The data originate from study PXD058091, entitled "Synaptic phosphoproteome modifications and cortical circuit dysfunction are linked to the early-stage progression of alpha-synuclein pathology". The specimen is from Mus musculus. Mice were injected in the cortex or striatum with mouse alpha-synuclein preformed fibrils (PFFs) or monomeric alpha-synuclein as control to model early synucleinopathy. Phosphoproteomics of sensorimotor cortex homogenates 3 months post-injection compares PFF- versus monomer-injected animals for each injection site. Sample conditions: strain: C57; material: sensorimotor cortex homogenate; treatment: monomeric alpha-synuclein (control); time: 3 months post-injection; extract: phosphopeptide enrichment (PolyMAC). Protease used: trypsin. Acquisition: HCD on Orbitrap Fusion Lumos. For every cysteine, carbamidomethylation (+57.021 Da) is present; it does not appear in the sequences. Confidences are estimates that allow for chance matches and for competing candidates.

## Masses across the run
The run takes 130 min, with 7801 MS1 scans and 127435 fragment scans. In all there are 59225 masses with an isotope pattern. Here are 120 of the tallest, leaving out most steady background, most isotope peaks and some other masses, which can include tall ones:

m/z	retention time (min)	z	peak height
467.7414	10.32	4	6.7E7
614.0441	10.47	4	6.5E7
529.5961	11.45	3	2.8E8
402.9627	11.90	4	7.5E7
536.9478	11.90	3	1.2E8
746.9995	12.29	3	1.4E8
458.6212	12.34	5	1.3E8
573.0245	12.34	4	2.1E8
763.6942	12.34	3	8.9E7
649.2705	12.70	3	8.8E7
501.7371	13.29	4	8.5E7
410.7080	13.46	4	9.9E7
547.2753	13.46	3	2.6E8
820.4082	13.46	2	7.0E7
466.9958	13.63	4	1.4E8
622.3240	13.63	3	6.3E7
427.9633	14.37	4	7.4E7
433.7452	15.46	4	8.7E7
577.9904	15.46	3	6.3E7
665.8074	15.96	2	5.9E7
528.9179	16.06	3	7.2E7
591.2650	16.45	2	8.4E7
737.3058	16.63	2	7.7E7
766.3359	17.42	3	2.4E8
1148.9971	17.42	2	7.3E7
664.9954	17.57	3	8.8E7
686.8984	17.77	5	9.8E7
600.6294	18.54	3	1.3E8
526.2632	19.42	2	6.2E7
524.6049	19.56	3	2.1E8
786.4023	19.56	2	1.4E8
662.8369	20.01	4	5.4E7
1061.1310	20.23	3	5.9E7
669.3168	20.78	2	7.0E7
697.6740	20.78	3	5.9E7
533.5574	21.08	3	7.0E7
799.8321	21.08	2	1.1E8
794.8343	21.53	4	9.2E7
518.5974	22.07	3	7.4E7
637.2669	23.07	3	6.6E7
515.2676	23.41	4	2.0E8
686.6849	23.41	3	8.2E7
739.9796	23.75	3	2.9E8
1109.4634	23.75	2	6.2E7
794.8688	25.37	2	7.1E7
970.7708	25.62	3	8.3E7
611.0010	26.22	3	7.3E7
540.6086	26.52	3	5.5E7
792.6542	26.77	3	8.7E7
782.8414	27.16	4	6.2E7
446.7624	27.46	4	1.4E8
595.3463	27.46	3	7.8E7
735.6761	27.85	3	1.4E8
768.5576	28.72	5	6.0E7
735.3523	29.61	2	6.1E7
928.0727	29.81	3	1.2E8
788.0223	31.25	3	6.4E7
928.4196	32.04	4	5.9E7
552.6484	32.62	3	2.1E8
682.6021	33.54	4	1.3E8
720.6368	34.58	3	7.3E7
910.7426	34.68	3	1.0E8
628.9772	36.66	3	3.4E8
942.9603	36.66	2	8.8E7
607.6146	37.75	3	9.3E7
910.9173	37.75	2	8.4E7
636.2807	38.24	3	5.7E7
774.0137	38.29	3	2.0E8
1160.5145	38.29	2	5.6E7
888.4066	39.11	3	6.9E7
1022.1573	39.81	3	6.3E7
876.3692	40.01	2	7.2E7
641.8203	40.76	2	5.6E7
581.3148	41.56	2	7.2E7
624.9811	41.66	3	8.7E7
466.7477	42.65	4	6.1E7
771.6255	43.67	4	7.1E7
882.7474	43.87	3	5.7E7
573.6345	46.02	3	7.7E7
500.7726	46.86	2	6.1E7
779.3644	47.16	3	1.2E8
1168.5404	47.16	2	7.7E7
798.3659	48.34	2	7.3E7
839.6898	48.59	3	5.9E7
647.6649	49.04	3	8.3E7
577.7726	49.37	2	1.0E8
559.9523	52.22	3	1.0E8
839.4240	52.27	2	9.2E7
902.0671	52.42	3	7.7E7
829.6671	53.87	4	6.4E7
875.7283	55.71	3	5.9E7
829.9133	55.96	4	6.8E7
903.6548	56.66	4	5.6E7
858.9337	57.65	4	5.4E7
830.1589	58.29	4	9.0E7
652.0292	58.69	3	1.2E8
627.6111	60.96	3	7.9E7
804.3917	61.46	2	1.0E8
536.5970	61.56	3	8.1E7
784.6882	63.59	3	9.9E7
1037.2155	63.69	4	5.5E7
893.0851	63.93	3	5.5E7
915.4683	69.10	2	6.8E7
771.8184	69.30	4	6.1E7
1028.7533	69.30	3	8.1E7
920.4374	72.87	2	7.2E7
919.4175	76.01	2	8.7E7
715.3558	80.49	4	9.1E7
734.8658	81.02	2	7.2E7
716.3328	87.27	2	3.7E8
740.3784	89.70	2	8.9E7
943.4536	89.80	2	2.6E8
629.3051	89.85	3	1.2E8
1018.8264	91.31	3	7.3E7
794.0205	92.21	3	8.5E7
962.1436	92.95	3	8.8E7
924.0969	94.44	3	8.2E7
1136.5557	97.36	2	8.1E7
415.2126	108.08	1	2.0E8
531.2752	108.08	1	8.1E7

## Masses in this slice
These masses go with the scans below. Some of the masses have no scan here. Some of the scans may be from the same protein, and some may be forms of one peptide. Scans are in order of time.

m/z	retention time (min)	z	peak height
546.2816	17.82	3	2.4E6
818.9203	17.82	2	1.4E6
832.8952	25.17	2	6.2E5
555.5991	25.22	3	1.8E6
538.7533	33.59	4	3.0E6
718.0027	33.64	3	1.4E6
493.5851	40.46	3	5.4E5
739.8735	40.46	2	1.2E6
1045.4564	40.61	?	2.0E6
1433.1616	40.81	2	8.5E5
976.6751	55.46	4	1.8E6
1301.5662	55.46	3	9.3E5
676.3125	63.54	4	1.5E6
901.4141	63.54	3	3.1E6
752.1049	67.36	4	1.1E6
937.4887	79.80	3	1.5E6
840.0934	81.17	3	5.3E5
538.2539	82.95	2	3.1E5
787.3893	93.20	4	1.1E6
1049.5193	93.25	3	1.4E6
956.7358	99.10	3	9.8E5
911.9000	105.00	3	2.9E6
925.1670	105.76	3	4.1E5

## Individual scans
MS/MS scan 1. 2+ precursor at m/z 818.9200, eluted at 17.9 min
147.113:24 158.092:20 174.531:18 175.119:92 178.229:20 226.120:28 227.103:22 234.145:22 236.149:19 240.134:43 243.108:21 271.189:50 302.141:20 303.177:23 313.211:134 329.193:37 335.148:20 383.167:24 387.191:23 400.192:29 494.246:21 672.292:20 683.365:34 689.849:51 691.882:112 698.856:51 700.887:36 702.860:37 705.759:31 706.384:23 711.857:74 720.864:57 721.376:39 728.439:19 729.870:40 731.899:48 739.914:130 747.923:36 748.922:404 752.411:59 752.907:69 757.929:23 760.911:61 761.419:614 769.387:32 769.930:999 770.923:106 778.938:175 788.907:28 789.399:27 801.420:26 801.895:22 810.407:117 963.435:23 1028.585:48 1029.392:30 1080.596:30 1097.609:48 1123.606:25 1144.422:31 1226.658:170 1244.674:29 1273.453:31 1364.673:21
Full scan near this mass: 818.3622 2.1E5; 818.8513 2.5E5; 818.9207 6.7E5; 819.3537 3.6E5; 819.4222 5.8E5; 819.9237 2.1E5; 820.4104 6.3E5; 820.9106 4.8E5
Possible identities:
  RRES(ph)QTALVVNQR 0.95
  RRESQT(ph)ALVVNQR 0.05
These differ only in where the modification sits.
Peak labels, taking the likeliest candidate:
769.930	precursor-H3PO4++
1226.658	y11-H3PO4
313.211	b2
810.407	precursor-NH3++
691.882	y12-H3PO4++
175.119	y1
1097.609	y10-H3PO4
1028.585	y9
400.192	y3-NH3
303.177	y2
158.092	y1-NH3
728.439	y6

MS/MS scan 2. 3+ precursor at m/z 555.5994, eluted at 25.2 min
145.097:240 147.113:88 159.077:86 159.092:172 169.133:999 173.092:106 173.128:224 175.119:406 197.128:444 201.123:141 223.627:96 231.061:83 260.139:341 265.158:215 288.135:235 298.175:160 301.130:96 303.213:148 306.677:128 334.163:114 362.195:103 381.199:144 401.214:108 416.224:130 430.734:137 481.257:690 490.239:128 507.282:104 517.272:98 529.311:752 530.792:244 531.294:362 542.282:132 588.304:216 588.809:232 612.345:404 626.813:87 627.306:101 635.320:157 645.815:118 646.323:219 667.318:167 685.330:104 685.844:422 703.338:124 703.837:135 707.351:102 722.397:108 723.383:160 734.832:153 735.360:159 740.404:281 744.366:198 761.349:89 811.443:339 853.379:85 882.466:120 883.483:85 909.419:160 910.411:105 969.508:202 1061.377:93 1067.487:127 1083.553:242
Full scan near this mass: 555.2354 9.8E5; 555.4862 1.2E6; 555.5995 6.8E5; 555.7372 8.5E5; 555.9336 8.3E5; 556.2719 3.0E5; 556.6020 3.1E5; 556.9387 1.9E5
Possible identities:
  PVTWNSAAQT(ph)PERK 0.99
Peak labels:
169.133	a2
529.311	y4
197.128	b2
685.844	y12-H3PO4++
612.345	y5-H3PO4
260.139	internal TW-CO
811.443	y7-H3PO4
740.404	y6-H3PO4
1083.553	y10-H3PO4
288.135	internal TW
173.128	internal VT-CO
265.158	y4++
969.508	y9-H3PO4
159.092	imm(W)
667.318	b6-H2O
298.175	b3
909.419	y7
635.320	y11-H3PO4++
734.832	y12++
303.213	y2
201.123	internal VT
542.282	y10-H3PO4++
306.677	y5-H3PO4++
1067.487	y9
685.330	b6
301.130	internal WN
147.113	y1
159.077	internal SA

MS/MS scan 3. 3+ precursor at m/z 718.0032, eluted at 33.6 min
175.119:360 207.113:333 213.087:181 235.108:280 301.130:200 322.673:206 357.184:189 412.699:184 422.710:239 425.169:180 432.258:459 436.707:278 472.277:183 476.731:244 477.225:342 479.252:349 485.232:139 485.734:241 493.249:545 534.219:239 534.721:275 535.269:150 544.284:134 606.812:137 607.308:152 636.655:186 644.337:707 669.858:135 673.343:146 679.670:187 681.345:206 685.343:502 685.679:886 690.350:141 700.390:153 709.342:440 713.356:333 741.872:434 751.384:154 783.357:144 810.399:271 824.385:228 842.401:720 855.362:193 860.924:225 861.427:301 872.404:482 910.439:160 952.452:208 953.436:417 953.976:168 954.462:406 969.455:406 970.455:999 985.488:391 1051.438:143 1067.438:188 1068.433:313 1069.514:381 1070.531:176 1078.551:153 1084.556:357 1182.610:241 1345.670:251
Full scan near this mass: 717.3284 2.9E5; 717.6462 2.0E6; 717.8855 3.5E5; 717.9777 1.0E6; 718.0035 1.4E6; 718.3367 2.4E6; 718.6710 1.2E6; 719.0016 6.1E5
Possible identities:
  FSVTHHYLVQES(ph)PDKER 0.99
Peak labels:
970.455	y8-H3PO4
685.679	precursor-H3PO4+++ iso1
842.401	y7-H3PO4
644.337	y5
493.249	b8++
685.343	precursor-H3PO4+++
872.404	b7
432.258	y3
709.342	b6
741.872	y12-H3PO4++
985.488	b8
175.119	y1
1084.556	b9
713.356	y6-H3PO4
207.113	a2
1068.433	y8
861.427	y14-H3PO4++ iso1
235.108	b2
436.707	b7++
534.721	y8++
810.399	y13-H3PO4++
1345.670	y11-H3PO4
485.734	y8-H3PO4++
1182.610	y10-H3PO4
860.924	y14-H3PO4++
681.345	a6
322.673	y5++
301.130	internal HY
357.184	y6-H3PO4++
213.087	internal PD
953.976	y16-H3PO4++
607.308	b10++ iso1
535.269	y9-H3PO4++
673.343	y11-H3PO4++
606.812	b10++

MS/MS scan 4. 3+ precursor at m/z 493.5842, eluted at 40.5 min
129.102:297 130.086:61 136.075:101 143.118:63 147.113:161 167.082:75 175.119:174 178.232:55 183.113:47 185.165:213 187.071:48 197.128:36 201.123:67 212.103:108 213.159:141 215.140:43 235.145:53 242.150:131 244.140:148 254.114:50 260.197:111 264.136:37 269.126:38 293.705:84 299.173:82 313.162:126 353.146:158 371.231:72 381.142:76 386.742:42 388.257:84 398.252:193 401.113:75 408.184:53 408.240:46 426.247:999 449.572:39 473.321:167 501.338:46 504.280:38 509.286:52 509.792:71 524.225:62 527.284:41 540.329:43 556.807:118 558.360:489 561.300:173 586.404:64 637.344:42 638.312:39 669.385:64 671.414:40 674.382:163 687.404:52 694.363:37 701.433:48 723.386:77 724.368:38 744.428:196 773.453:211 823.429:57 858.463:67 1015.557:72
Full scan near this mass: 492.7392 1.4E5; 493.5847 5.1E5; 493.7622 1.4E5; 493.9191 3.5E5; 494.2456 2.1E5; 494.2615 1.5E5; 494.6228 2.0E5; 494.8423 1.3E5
Possible identities:
  RSS(ph)LPNGEGLQLK 0.90
  RS(ph)SLPNGEGLQLK 0.05
These differ only in where the modification sits.
Peak labels, taking the likeliest candidate:
426.247	b4-H3PO4
558.360	y5
129.102	y1-H2O
744.428	y7
147.113	y1
244.140	b2
242.150	internal LQ
313.162	b3-H3PO4
260.197	y2
212.103	internal PN
388.257	y3
299.173	internal GLQ
371.231	y3-NH3
858.463	y8
669.385	y6-H2O
524.225	b4
130.086	y1-NH3
687.404	y6
187.071	internal GE
501.338	y4
637.344	b6-H3PO4
269.126	internal PNG
694.363	b7-H3PO4

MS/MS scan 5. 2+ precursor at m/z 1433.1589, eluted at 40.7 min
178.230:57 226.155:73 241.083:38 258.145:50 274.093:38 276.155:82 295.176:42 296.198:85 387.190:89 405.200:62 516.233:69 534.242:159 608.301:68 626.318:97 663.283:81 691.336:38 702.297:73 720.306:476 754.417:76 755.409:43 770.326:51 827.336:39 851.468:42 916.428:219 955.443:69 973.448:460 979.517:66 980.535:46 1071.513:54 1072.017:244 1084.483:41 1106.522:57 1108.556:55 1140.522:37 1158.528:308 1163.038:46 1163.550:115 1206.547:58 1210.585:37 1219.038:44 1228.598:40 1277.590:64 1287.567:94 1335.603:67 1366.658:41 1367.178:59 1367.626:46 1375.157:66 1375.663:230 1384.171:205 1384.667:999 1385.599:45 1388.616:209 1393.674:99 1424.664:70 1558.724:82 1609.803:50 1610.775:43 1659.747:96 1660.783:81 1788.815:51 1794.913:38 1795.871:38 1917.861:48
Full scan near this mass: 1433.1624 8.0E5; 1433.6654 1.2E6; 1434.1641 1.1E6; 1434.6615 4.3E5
Possible identities:
  LTVENS(ph)PKQETGITEGQGPVGEEEEK 0.95
Peak labels:
720.306	y6
973.448	y9
1158.528	y11
916.428	y8
1388.616	y13
1384.171	precursor-H3PO4++
534.242	y4
1163.550	y22-H3PO4++ iso1
626.318	b6-H3PO4
1287.567	y12
387.190	y3-H2O
296.198	b3-H2O
276.155	y2
1558.724	y15
663.283	y5
702.297	y6-H2O
226.155	internal PK
955.443	y9-H2O
516.233	y4-H2O
979.517	b9-H3PO4
405.200	y3
1206.547	b10
1108.556	b10-H3PO4
1071.513	y20++
1788.815	y17
1609.803	b15-H3PO4
258.145	y2-H2O
1163.038	y22-H3PO4++
851.468	b8-H3PO4
1084.483	y10-NH3
1140.522	y11-H2O

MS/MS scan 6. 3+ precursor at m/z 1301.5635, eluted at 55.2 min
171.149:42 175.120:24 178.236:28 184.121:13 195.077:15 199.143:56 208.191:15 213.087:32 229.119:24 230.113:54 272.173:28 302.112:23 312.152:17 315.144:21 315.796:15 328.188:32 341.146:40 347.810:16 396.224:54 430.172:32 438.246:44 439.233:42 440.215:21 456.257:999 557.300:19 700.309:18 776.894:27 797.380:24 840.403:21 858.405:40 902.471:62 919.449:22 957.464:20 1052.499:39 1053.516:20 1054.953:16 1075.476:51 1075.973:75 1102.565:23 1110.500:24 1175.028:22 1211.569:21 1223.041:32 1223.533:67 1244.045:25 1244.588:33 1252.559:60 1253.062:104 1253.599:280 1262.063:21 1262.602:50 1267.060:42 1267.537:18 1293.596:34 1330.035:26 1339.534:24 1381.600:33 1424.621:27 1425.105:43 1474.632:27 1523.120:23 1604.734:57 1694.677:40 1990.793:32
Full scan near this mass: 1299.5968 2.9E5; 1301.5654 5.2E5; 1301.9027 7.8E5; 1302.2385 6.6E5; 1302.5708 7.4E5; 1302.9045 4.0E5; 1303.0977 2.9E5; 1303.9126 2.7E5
Possible identities:
  VVETQWDVSSAASPES(ph)PEECARPEEPASPEDPPSR 0.75
  VVETQWDVSSAAS(ph)PESPEECARPEEPASPEDPPSR 0.10
These differ only in where the modification sits.
Peak labels, taking the likeliest candidate:
456.257	y4
1075.973	y19++ iso1
1223.533	y22-H3PO4++ iso1
199.143	b2
230.113	internal TQ
1075.476	y19++
438.246	y4-H2O
439.233	y4-NH3
171.149	a2
858.405	b7
1052.499	y10
430.172	internal QWD
213.087	internal DP
1223.041	y22-H3PO4++
328.188	b3
1424.621	y27-H3PO4++
1474.632	b26++
229.119	internal VE
175.120	y1
797.380	y7
1523.120	y28++
302.112	internal WD
840.403	b7-H2O
315.144	internal QW
957.464	b8
557.300	b5

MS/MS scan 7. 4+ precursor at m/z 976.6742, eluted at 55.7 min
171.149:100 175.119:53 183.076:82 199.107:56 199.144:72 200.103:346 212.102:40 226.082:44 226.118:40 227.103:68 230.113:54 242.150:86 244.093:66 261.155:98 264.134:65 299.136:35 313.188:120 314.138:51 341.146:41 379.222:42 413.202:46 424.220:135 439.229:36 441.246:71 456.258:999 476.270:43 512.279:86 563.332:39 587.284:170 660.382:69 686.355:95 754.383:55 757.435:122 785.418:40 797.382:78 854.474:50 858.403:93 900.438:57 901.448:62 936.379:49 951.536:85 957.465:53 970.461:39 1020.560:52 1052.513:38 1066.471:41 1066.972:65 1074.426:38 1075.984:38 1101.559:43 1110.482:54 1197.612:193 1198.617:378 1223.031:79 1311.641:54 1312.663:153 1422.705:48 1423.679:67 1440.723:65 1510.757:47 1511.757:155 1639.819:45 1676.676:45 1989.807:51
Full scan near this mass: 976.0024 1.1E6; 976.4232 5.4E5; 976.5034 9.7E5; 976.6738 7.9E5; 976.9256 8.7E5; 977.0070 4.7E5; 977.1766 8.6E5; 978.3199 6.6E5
Possible identities:
  VVETQWDVSSAASPESPEECARPEEPAS(ph)PEDPPSR selected as M+1 0.50
  VVETQWDVSSAASPES(ph)PEECARPEEPASPEDPPSR selected as M+1 0.05
These differ only in where the modification sits.
Peak labels, taking the likeliest candidate:
456.258	y4
171.149	a2
858.403	b7
1223.031	y22-H3PO4++
797.382	y7
199.144	b2
1066.972	y19-H3PO4++ iso1
230.113	internal SAA
175.119	y1
957.465	b8
1066.471	y19-H3PO4++
212.102	internal SAA-H2O
439.229	y4-NH3

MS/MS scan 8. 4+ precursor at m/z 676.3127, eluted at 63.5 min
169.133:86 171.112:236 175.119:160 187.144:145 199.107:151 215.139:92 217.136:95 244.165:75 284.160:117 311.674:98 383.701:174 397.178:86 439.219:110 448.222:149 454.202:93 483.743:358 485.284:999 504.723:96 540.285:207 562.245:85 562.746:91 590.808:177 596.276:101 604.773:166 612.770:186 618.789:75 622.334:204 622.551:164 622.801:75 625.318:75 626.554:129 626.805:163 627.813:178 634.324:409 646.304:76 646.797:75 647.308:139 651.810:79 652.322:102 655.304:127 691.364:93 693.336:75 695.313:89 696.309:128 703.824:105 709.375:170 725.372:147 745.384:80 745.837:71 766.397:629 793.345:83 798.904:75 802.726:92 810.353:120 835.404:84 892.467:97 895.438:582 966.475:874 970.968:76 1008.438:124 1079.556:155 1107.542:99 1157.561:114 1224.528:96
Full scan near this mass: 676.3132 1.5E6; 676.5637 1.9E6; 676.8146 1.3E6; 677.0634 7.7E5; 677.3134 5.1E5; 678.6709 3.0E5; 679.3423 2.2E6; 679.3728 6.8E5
Possible identities:
  TPSELHNDNFS(ph)LSTIAEGSHPNVR 0.90
  TPSELHNDNFSLS(ph)TIAEGSHPNVR 0.05
These differ only in where the modification sits.
Peak labels, taking the likeliest candidate:
485.284	y4
966.475	y9
766.397	y7
895.438	y8
634.324	y12++
483.743	y9++
171.112	a2
540.285	y10++
622.334	y5
612.770	b11-H3PO4++
590.808	y11++
383.701	y7++
709.375	y6
175.119	y1
1079.556	y10
199.107	b2
448.222	y8++
725.372	y14-H3PO4++
187.144	internal TI-CO
647.308	b6-H2O
1008.438	b9
810.353	b22+++
439.219	y8-H2O++
311.674	y5++
504.723	b9++
1224.528	b11-H3PO4
691.364	y6-H2O
215.139	internal TI
651.810	precursor-H3PO4++++
798.904	y15-H3PO4++
625.318	y12-H2O++

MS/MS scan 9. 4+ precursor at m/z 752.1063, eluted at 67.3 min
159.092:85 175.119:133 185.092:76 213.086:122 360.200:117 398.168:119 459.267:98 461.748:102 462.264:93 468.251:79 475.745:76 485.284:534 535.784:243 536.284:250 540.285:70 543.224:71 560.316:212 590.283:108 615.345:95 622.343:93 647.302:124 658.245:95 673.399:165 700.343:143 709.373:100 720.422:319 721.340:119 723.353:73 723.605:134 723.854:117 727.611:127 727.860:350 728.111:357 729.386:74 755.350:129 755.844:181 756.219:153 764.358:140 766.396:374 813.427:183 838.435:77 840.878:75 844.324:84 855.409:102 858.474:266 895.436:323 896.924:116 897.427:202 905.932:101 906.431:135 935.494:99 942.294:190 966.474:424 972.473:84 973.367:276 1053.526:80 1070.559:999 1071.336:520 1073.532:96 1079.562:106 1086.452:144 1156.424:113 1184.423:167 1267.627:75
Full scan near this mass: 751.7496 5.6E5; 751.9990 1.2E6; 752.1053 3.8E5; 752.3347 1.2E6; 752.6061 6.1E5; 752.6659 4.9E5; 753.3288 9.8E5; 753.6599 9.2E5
Relative to scan 8, this peptide measures about 303.17 Da heavier. Shared peaks include that scan's y4, y5, y6, y7, y8, y9, y10 and y10++.
Possible identities:
  FRT(ph)PSELHNDNFSLSTIAEGSHPNVR 0.65
  FRTPS(ph)ELHNDNFSLSTIAEGSHPNVR 0.35
These differ only in where the modification sits.
Peak labels, taking the likeliest candidate:
485.284	y4
966.474	y9
766.396	y7
728.111	precursor-H3PO4++++ iso2
727.860	precursor-H3PO4++++ iso1
895.436	y8
813.427	b7-H3PO4
700.343	b6-H3PO4
764.358	b13-H3PO4++
175.119	y1
727.611	precursor-H3PO4++++
647.302	b11-H3PO4++
590.283	b10-H3PO4++
1079.562	y10
709.373	y6
622.343	y5
468.251	y4-NH3
475.745	b8-H3PO4++
1267.627	y12
540.285	y10++

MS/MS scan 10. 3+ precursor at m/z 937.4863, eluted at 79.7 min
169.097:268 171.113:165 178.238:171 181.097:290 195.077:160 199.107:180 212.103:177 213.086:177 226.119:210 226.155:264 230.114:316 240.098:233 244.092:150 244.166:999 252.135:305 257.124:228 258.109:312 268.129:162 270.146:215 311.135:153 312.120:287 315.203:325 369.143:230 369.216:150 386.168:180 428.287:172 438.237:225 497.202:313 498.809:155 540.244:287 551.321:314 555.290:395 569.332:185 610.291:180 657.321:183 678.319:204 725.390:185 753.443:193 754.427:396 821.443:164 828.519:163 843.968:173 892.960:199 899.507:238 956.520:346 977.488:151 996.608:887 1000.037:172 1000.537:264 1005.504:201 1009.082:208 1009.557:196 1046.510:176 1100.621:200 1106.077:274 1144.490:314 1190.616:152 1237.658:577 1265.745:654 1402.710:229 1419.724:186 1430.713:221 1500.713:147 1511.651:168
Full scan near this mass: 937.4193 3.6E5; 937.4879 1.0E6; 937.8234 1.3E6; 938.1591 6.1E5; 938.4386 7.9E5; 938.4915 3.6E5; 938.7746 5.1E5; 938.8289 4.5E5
Possible identities:
  QEAGQIS(ph)PNRPTSVPTAPALSSIIAPK 0.90
Peak labels:
244.166	y2
996.608	y10
1265.745	y13
315.203	y3
230.114	a2
1144.490	b10-NH3
551.321	internal PTAPAL
497.202	b5-NH3
258.109	b2
252.135	internal PTA-H2O
312.120	b3-NH3
226.155	y2-H2O
240.098	b2-H2O
369.143	b4-NH3
257.124	internal AGQ
438.237	internal PTAPA
270.146	internal PTA
1009.082	y20++
569.332	internal PALSSI
386.168	b4
428.287	y4
828.519	y8
498.809	y10++
311.135	b3-H2O
369.216	internal VPTA

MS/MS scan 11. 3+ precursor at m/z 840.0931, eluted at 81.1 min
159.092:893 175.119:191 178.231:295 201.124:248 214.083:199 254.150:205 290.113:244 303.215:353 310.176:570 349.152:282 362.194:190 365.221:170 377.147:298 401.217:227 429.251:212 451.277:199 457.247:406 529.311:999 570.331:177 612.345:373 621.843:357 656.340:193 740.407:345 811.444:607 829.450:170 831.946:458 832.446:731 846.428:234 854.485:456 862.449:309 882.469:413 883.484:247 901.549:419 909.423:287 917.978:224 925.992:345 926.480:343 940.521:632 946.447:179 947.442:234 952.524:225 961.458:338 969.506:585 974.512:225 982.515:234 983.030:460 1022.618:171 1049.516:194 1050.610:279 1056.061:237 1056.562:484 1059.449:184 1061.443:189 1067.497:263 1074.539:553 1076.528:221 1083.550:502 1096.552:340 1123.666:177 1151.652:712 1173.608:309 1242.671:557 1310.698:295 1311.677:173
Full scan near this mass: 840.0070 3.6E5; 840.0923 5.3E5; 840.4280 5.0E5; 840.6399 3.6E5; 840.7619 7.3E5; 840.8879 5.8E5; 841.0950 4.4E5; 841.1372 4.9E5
Compared with scan 2, the neutral mass is about 853.48 Da heavier. The peaks in common include that scan's y2, y4, y7 and y9. Shifted by that mass: that scan's b2 to 1050.610 (b9 here), b3 to 1151.652 (b10 here).
Possible identities:
  (pyro)-QVVFLQRPVTWNSAAQT(ph)PERK 0.99
Peak labels:
529.311	y4
159.092	imm(W)
832.446	b15-NH3++
1151.652	b10
811.444	y7-H3PO4
969.506	y9-H3PO4
310.176	b3
1083.550	y10-H3PO4
1056.562	y18-H3PO4++ iso1
831.946	b15-H2O++
854.485	b7
882.469	y8-H3PO4
457.247	b4
612.345	y5-H3PO4
303.215	y2
740.407	y6-H3PO4
925.992	y16-H3PO4++
1096.552	y18-NH3++
909.423	y7
1050.610	b9
1067.497	y9
201.124	internal VT
1056.061	y18-H3PO4++
982.515	y17-H3PO4++
429.251	a4
1123.666	a10
570.331	b5
1022.618	a9

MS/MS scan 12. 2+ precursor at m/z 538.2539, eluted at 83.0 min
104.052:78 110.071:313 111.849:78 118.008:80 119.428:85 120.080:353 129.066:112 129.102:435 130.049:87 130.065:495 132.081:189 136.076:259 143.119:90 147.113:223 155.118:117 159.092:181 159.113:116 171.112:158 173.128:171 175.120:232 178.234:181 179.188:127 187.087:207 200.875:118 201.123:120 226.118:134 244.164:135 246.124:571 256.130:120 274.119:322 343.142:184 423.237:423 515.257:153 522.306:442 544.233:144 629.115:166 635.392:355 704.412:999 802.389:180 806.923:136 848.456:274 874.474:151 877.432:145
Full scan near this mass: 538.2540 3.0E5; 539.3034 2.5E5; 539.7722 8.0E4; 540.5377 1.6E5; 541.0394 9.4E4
Possible identities:
  SWS(ph)LVTFR 0.99
Peak labels:
704.412	y6-H3PO4
246.124	a2
522.306	y4
423.237	y3
635.392	y5
120.080	imm(F)
274.119	b2
175.120	y1
343.142	b3-H3PO4
159.092	imm(W)
802.389	y6
173.128	internal VT-CO
201.123	internal VT

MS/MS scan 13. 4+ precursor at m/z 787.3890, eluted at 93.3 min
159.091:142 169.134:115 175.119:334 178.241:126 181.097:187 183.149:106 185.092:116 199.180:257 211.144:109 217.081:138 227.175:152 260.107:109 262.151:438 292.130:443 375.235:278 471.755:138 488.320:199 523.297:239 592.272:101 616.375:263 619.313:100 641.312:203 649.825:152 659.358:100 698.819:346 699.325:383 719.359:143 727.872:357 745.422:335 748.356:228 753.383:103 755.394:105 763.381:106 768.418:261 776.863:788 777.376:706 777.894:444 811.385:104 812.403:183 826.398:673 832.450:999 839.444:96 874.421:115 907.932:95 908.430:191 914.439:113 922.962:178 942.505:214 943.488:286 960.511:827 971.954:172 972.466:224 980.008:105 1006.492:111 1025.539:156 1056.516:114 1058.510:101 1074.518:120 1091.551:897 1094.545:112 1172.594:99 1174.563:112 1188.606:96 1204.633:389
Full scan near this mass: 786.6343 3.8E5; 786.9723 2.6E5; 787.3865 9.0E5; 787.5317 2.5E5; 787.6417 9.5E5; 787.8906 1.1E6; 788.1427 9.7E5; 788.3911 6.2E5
Possible identities:
  GPHAKVS(ph)PVNDVDVGVYQLMQSEQLLSR 0.99
Peak labels:
832.450	y7
1091.551	y9
960.511	y8
776.863	b15++
826.398	b16++
292.130	internal YQ
262.151	y2
1204.633	y10
699.325	b13++ iso1
727.872	b15-H3PO4++
698.819	b13++
745.422	y6
175.119	y1
943.488	y8-NH3
375.235	y3
616.375	y5
199.180	internal LL-CO
748.356	b14++
942.505	y8-H2O
641.312	b12++
488.320	y4
908.430	b17++ iso1
922.962	b18-H3PO4++
971.954	b18++
227.175	internal LL
649.825	b13-H3PO4++
471.755	y8-H2O++
217.081	internal SE
1074.518	y9-NH3
260.107	internal MQ
659.358	b7-H3PO4
907.932	b17++

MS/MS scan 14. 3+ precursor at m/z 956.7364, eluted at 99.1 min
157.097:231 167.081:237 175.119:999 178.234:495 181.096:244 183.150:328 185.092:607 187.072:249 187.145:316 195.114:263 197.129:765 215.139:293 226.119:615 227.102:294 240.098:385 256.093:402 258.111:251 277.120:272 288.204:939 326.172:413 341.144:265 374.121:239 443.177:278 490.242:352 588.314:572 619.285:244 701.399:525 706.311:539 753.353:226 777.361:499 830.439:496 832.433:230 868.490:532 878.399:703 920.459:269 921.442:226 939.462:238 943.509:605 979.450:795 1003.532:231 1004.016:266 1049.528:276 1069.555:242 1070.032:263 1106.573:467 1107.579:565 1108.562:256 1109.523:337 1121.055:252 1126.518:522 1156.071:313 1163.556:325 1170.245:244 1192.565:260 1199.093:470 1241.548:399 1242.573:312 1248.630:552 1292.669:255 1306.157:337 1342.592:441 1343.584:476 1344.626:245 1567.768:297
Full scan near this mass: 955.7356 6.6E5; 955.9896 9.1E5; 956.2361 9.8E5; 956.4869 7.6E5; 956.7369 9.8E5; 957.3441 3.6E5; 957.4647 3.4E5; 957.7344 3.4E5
Possible identities:
  (ac)-AADS(ph)EPESEVFEITDFTTASEWER 0.60
  (ac)-AADSEPES(ph)EVFEITDFTTASEWER 0.30
These differ only in where the modification sits.
Peak labels, taking the likeliest candidate:
175.119	y1
979.450	y8
878.399	y7
185.092	b2
706.311	y5
1126.518	y9
777.361	y6
1343.584	y11 iso1
1342.592	y11
1241.548	y10
490.242	y3
443.177	internal EPES
619.285	y4
167.081	b2-H2O
157.097	a2

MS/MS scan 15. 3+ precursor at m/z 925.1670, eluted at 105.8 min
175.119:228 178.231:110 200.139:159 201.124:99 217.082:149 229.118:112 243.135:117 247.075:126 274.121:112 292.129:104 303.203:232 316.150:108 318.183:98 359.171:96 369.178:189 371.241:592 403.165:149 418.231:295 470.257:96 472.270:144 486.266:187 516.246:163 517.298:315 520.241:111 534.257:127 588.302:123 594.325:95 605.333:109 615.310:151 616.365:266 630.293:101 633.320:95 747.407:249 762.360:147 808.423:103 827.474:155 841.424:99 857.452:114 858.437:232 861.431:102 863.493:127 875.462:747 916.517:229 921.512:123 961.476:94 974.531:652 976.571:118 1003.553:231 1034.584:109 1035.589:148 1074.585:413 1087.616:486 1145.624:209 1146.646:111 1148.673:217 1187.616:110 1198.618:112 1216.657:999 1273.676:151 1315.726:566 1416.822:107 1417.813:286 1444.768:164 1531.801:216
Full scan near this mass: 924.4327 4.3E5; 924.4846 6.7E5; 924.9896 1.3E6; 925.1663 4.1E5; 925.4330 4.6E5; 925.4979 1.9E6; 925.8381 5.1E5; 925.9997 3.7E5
Possible identities:
  QLLS(ph)PGTALILLEAQAASGFLLDPVR 0.80
  QLLSPGT(ph)ALILLEAQAASGFLLDPVR 0.10
These differ only in where the modification sits.
Peak labels, taking the likeliest candidate:
371.241	y3
1074.585	y10
1003.553	y9
916.517	y8
175.119	y1
1145.624	y11
486.266	y4
1273.676	y12
863.493	b9-H3PO4
976.571	b10-H3PO4
961.476	b9
Likely also present: LGFSEVELVQMVVDGVK, 2+, precursor 924.99. Ions: y3 303.203, y4 418.231, y5 517.298, b5 534.257, y6 616.365, b6 633.320, y7 747.407, b7 762.360, y8 875.462, y9 974.531, y10 1087.616, y11 1216.657, y12 1315.726, y13 1444.768, y14 1531.801

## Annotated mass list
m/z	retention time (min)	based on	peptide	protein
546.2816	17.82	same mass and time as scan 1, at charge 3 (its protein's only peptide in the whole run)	RRES(ph)QTALVVNQR (site uncertain)	Tmem100 (rests on one peptide)
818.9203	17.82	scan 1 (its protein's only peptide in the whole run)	RRES(ph)QTALVVNQR (site uncertain)	Tmem100 (rests on one peptide)
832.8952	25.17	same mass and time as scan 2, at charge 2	PVTWNSAAQT(ph)PERK	Rftn2
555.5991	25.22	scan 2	PVTWNSAAQT(ph)PERK	Rftn2
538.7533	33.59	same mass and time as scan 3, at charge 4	FSVTHHYLVQES(ph)PDKER	Rab3gap1
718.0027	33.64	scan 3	FSVTHHYLVQES(ph)PDKER	Rab3gap1
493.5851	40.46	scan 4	RSS(ph)LPNGEGLQLK (site uncertain)	Ppm1h
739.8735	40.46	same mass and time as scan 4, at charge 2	RSS(ph)LPNGEGLQLK (site uncertain)	Ppm1h
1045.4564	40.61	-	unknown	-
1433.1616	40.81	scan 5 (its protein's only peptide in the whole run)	LTVENS(ph)PKQETGITEGQGPVGEEEEK	Denr (rests on one peptide)
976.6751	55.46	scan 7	VVETQWDVSSAASPESPEECARPEEPAS(ph)PEDPPSR selected as M+1 (uncertain)	Kbtbd11, if the peptide is right
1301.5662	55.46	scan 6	VVETQWDVSSAASPES(ph)PEECARPEEPASPEDPPSR (site uncertain)	Kbtbd11
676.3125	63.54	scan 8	TPSELHNDNFS(ph)LSTIAEGSHPNVR (site uncertain)	Cspg5
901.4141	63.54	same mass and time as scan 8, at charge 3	TPSELHNDNFS(ph)LSTIAEGSHPNVR (site uncertain)	Cspg5
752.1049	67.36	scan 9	FRT(ph)PSELHNDNFSLSTIAEGSHPNVR (site uncertain)	Cspg5
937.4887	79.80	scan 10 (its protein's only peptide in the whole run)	QEAGQIS(ph)PNRPTSVPTAPALSSIIAPK	Tom1l1 (rests on one peptide)
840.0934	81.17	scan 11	(pyro)-QVVFLQRPVTWNSAAQT(ph)PERK	Rftn2
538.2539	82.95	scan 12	SWS(ph)LVTFR	Plec
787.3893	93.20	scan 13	GPHAKVS(ph)PVNDVDVGVYQLMQSEQLLSR	Chmp7
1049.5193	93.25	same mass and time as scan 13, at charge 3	GPHAKVS(ph)PVNDVDVGVYQLMQSEQLLSR	Chmp7
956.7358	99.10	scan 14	(ac)-AADS(ph)EPESEVFEITDFTTASEWER (site uncertain)	Rab3gap1
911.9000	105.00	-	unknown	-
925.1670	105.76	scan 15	QLLS(ph)PGTALILLEAQAASGFLLDPVR (site uncertain)	Plec

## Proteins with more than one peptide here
- Scans 2 and 11: 2 peptides of Raftlin-2 (Rftn2, Q8CHX7). These scans cover residues 392-412 of its 500 residues.
- Scans 3 and 14: 2 peptides of Rab3 GTPase-activating protein catalytic subunit (Rab3gap1, Q80UJ7). These scans cover residues 2-25 and 72-88 of its 981 residues.
- Scans 8 and 9: 2 peptides of Chondroitin sulfate proteoglycan 5 (Cspg5, Q71M36). These scans cover residues 463-488 of its 566 residues.
- Scans 12 and 15: 2 peptides of Plectin (Plec, Q9QXS1). These scans cover residues 1053-1060 and 2863-2888 of its 4691 residues.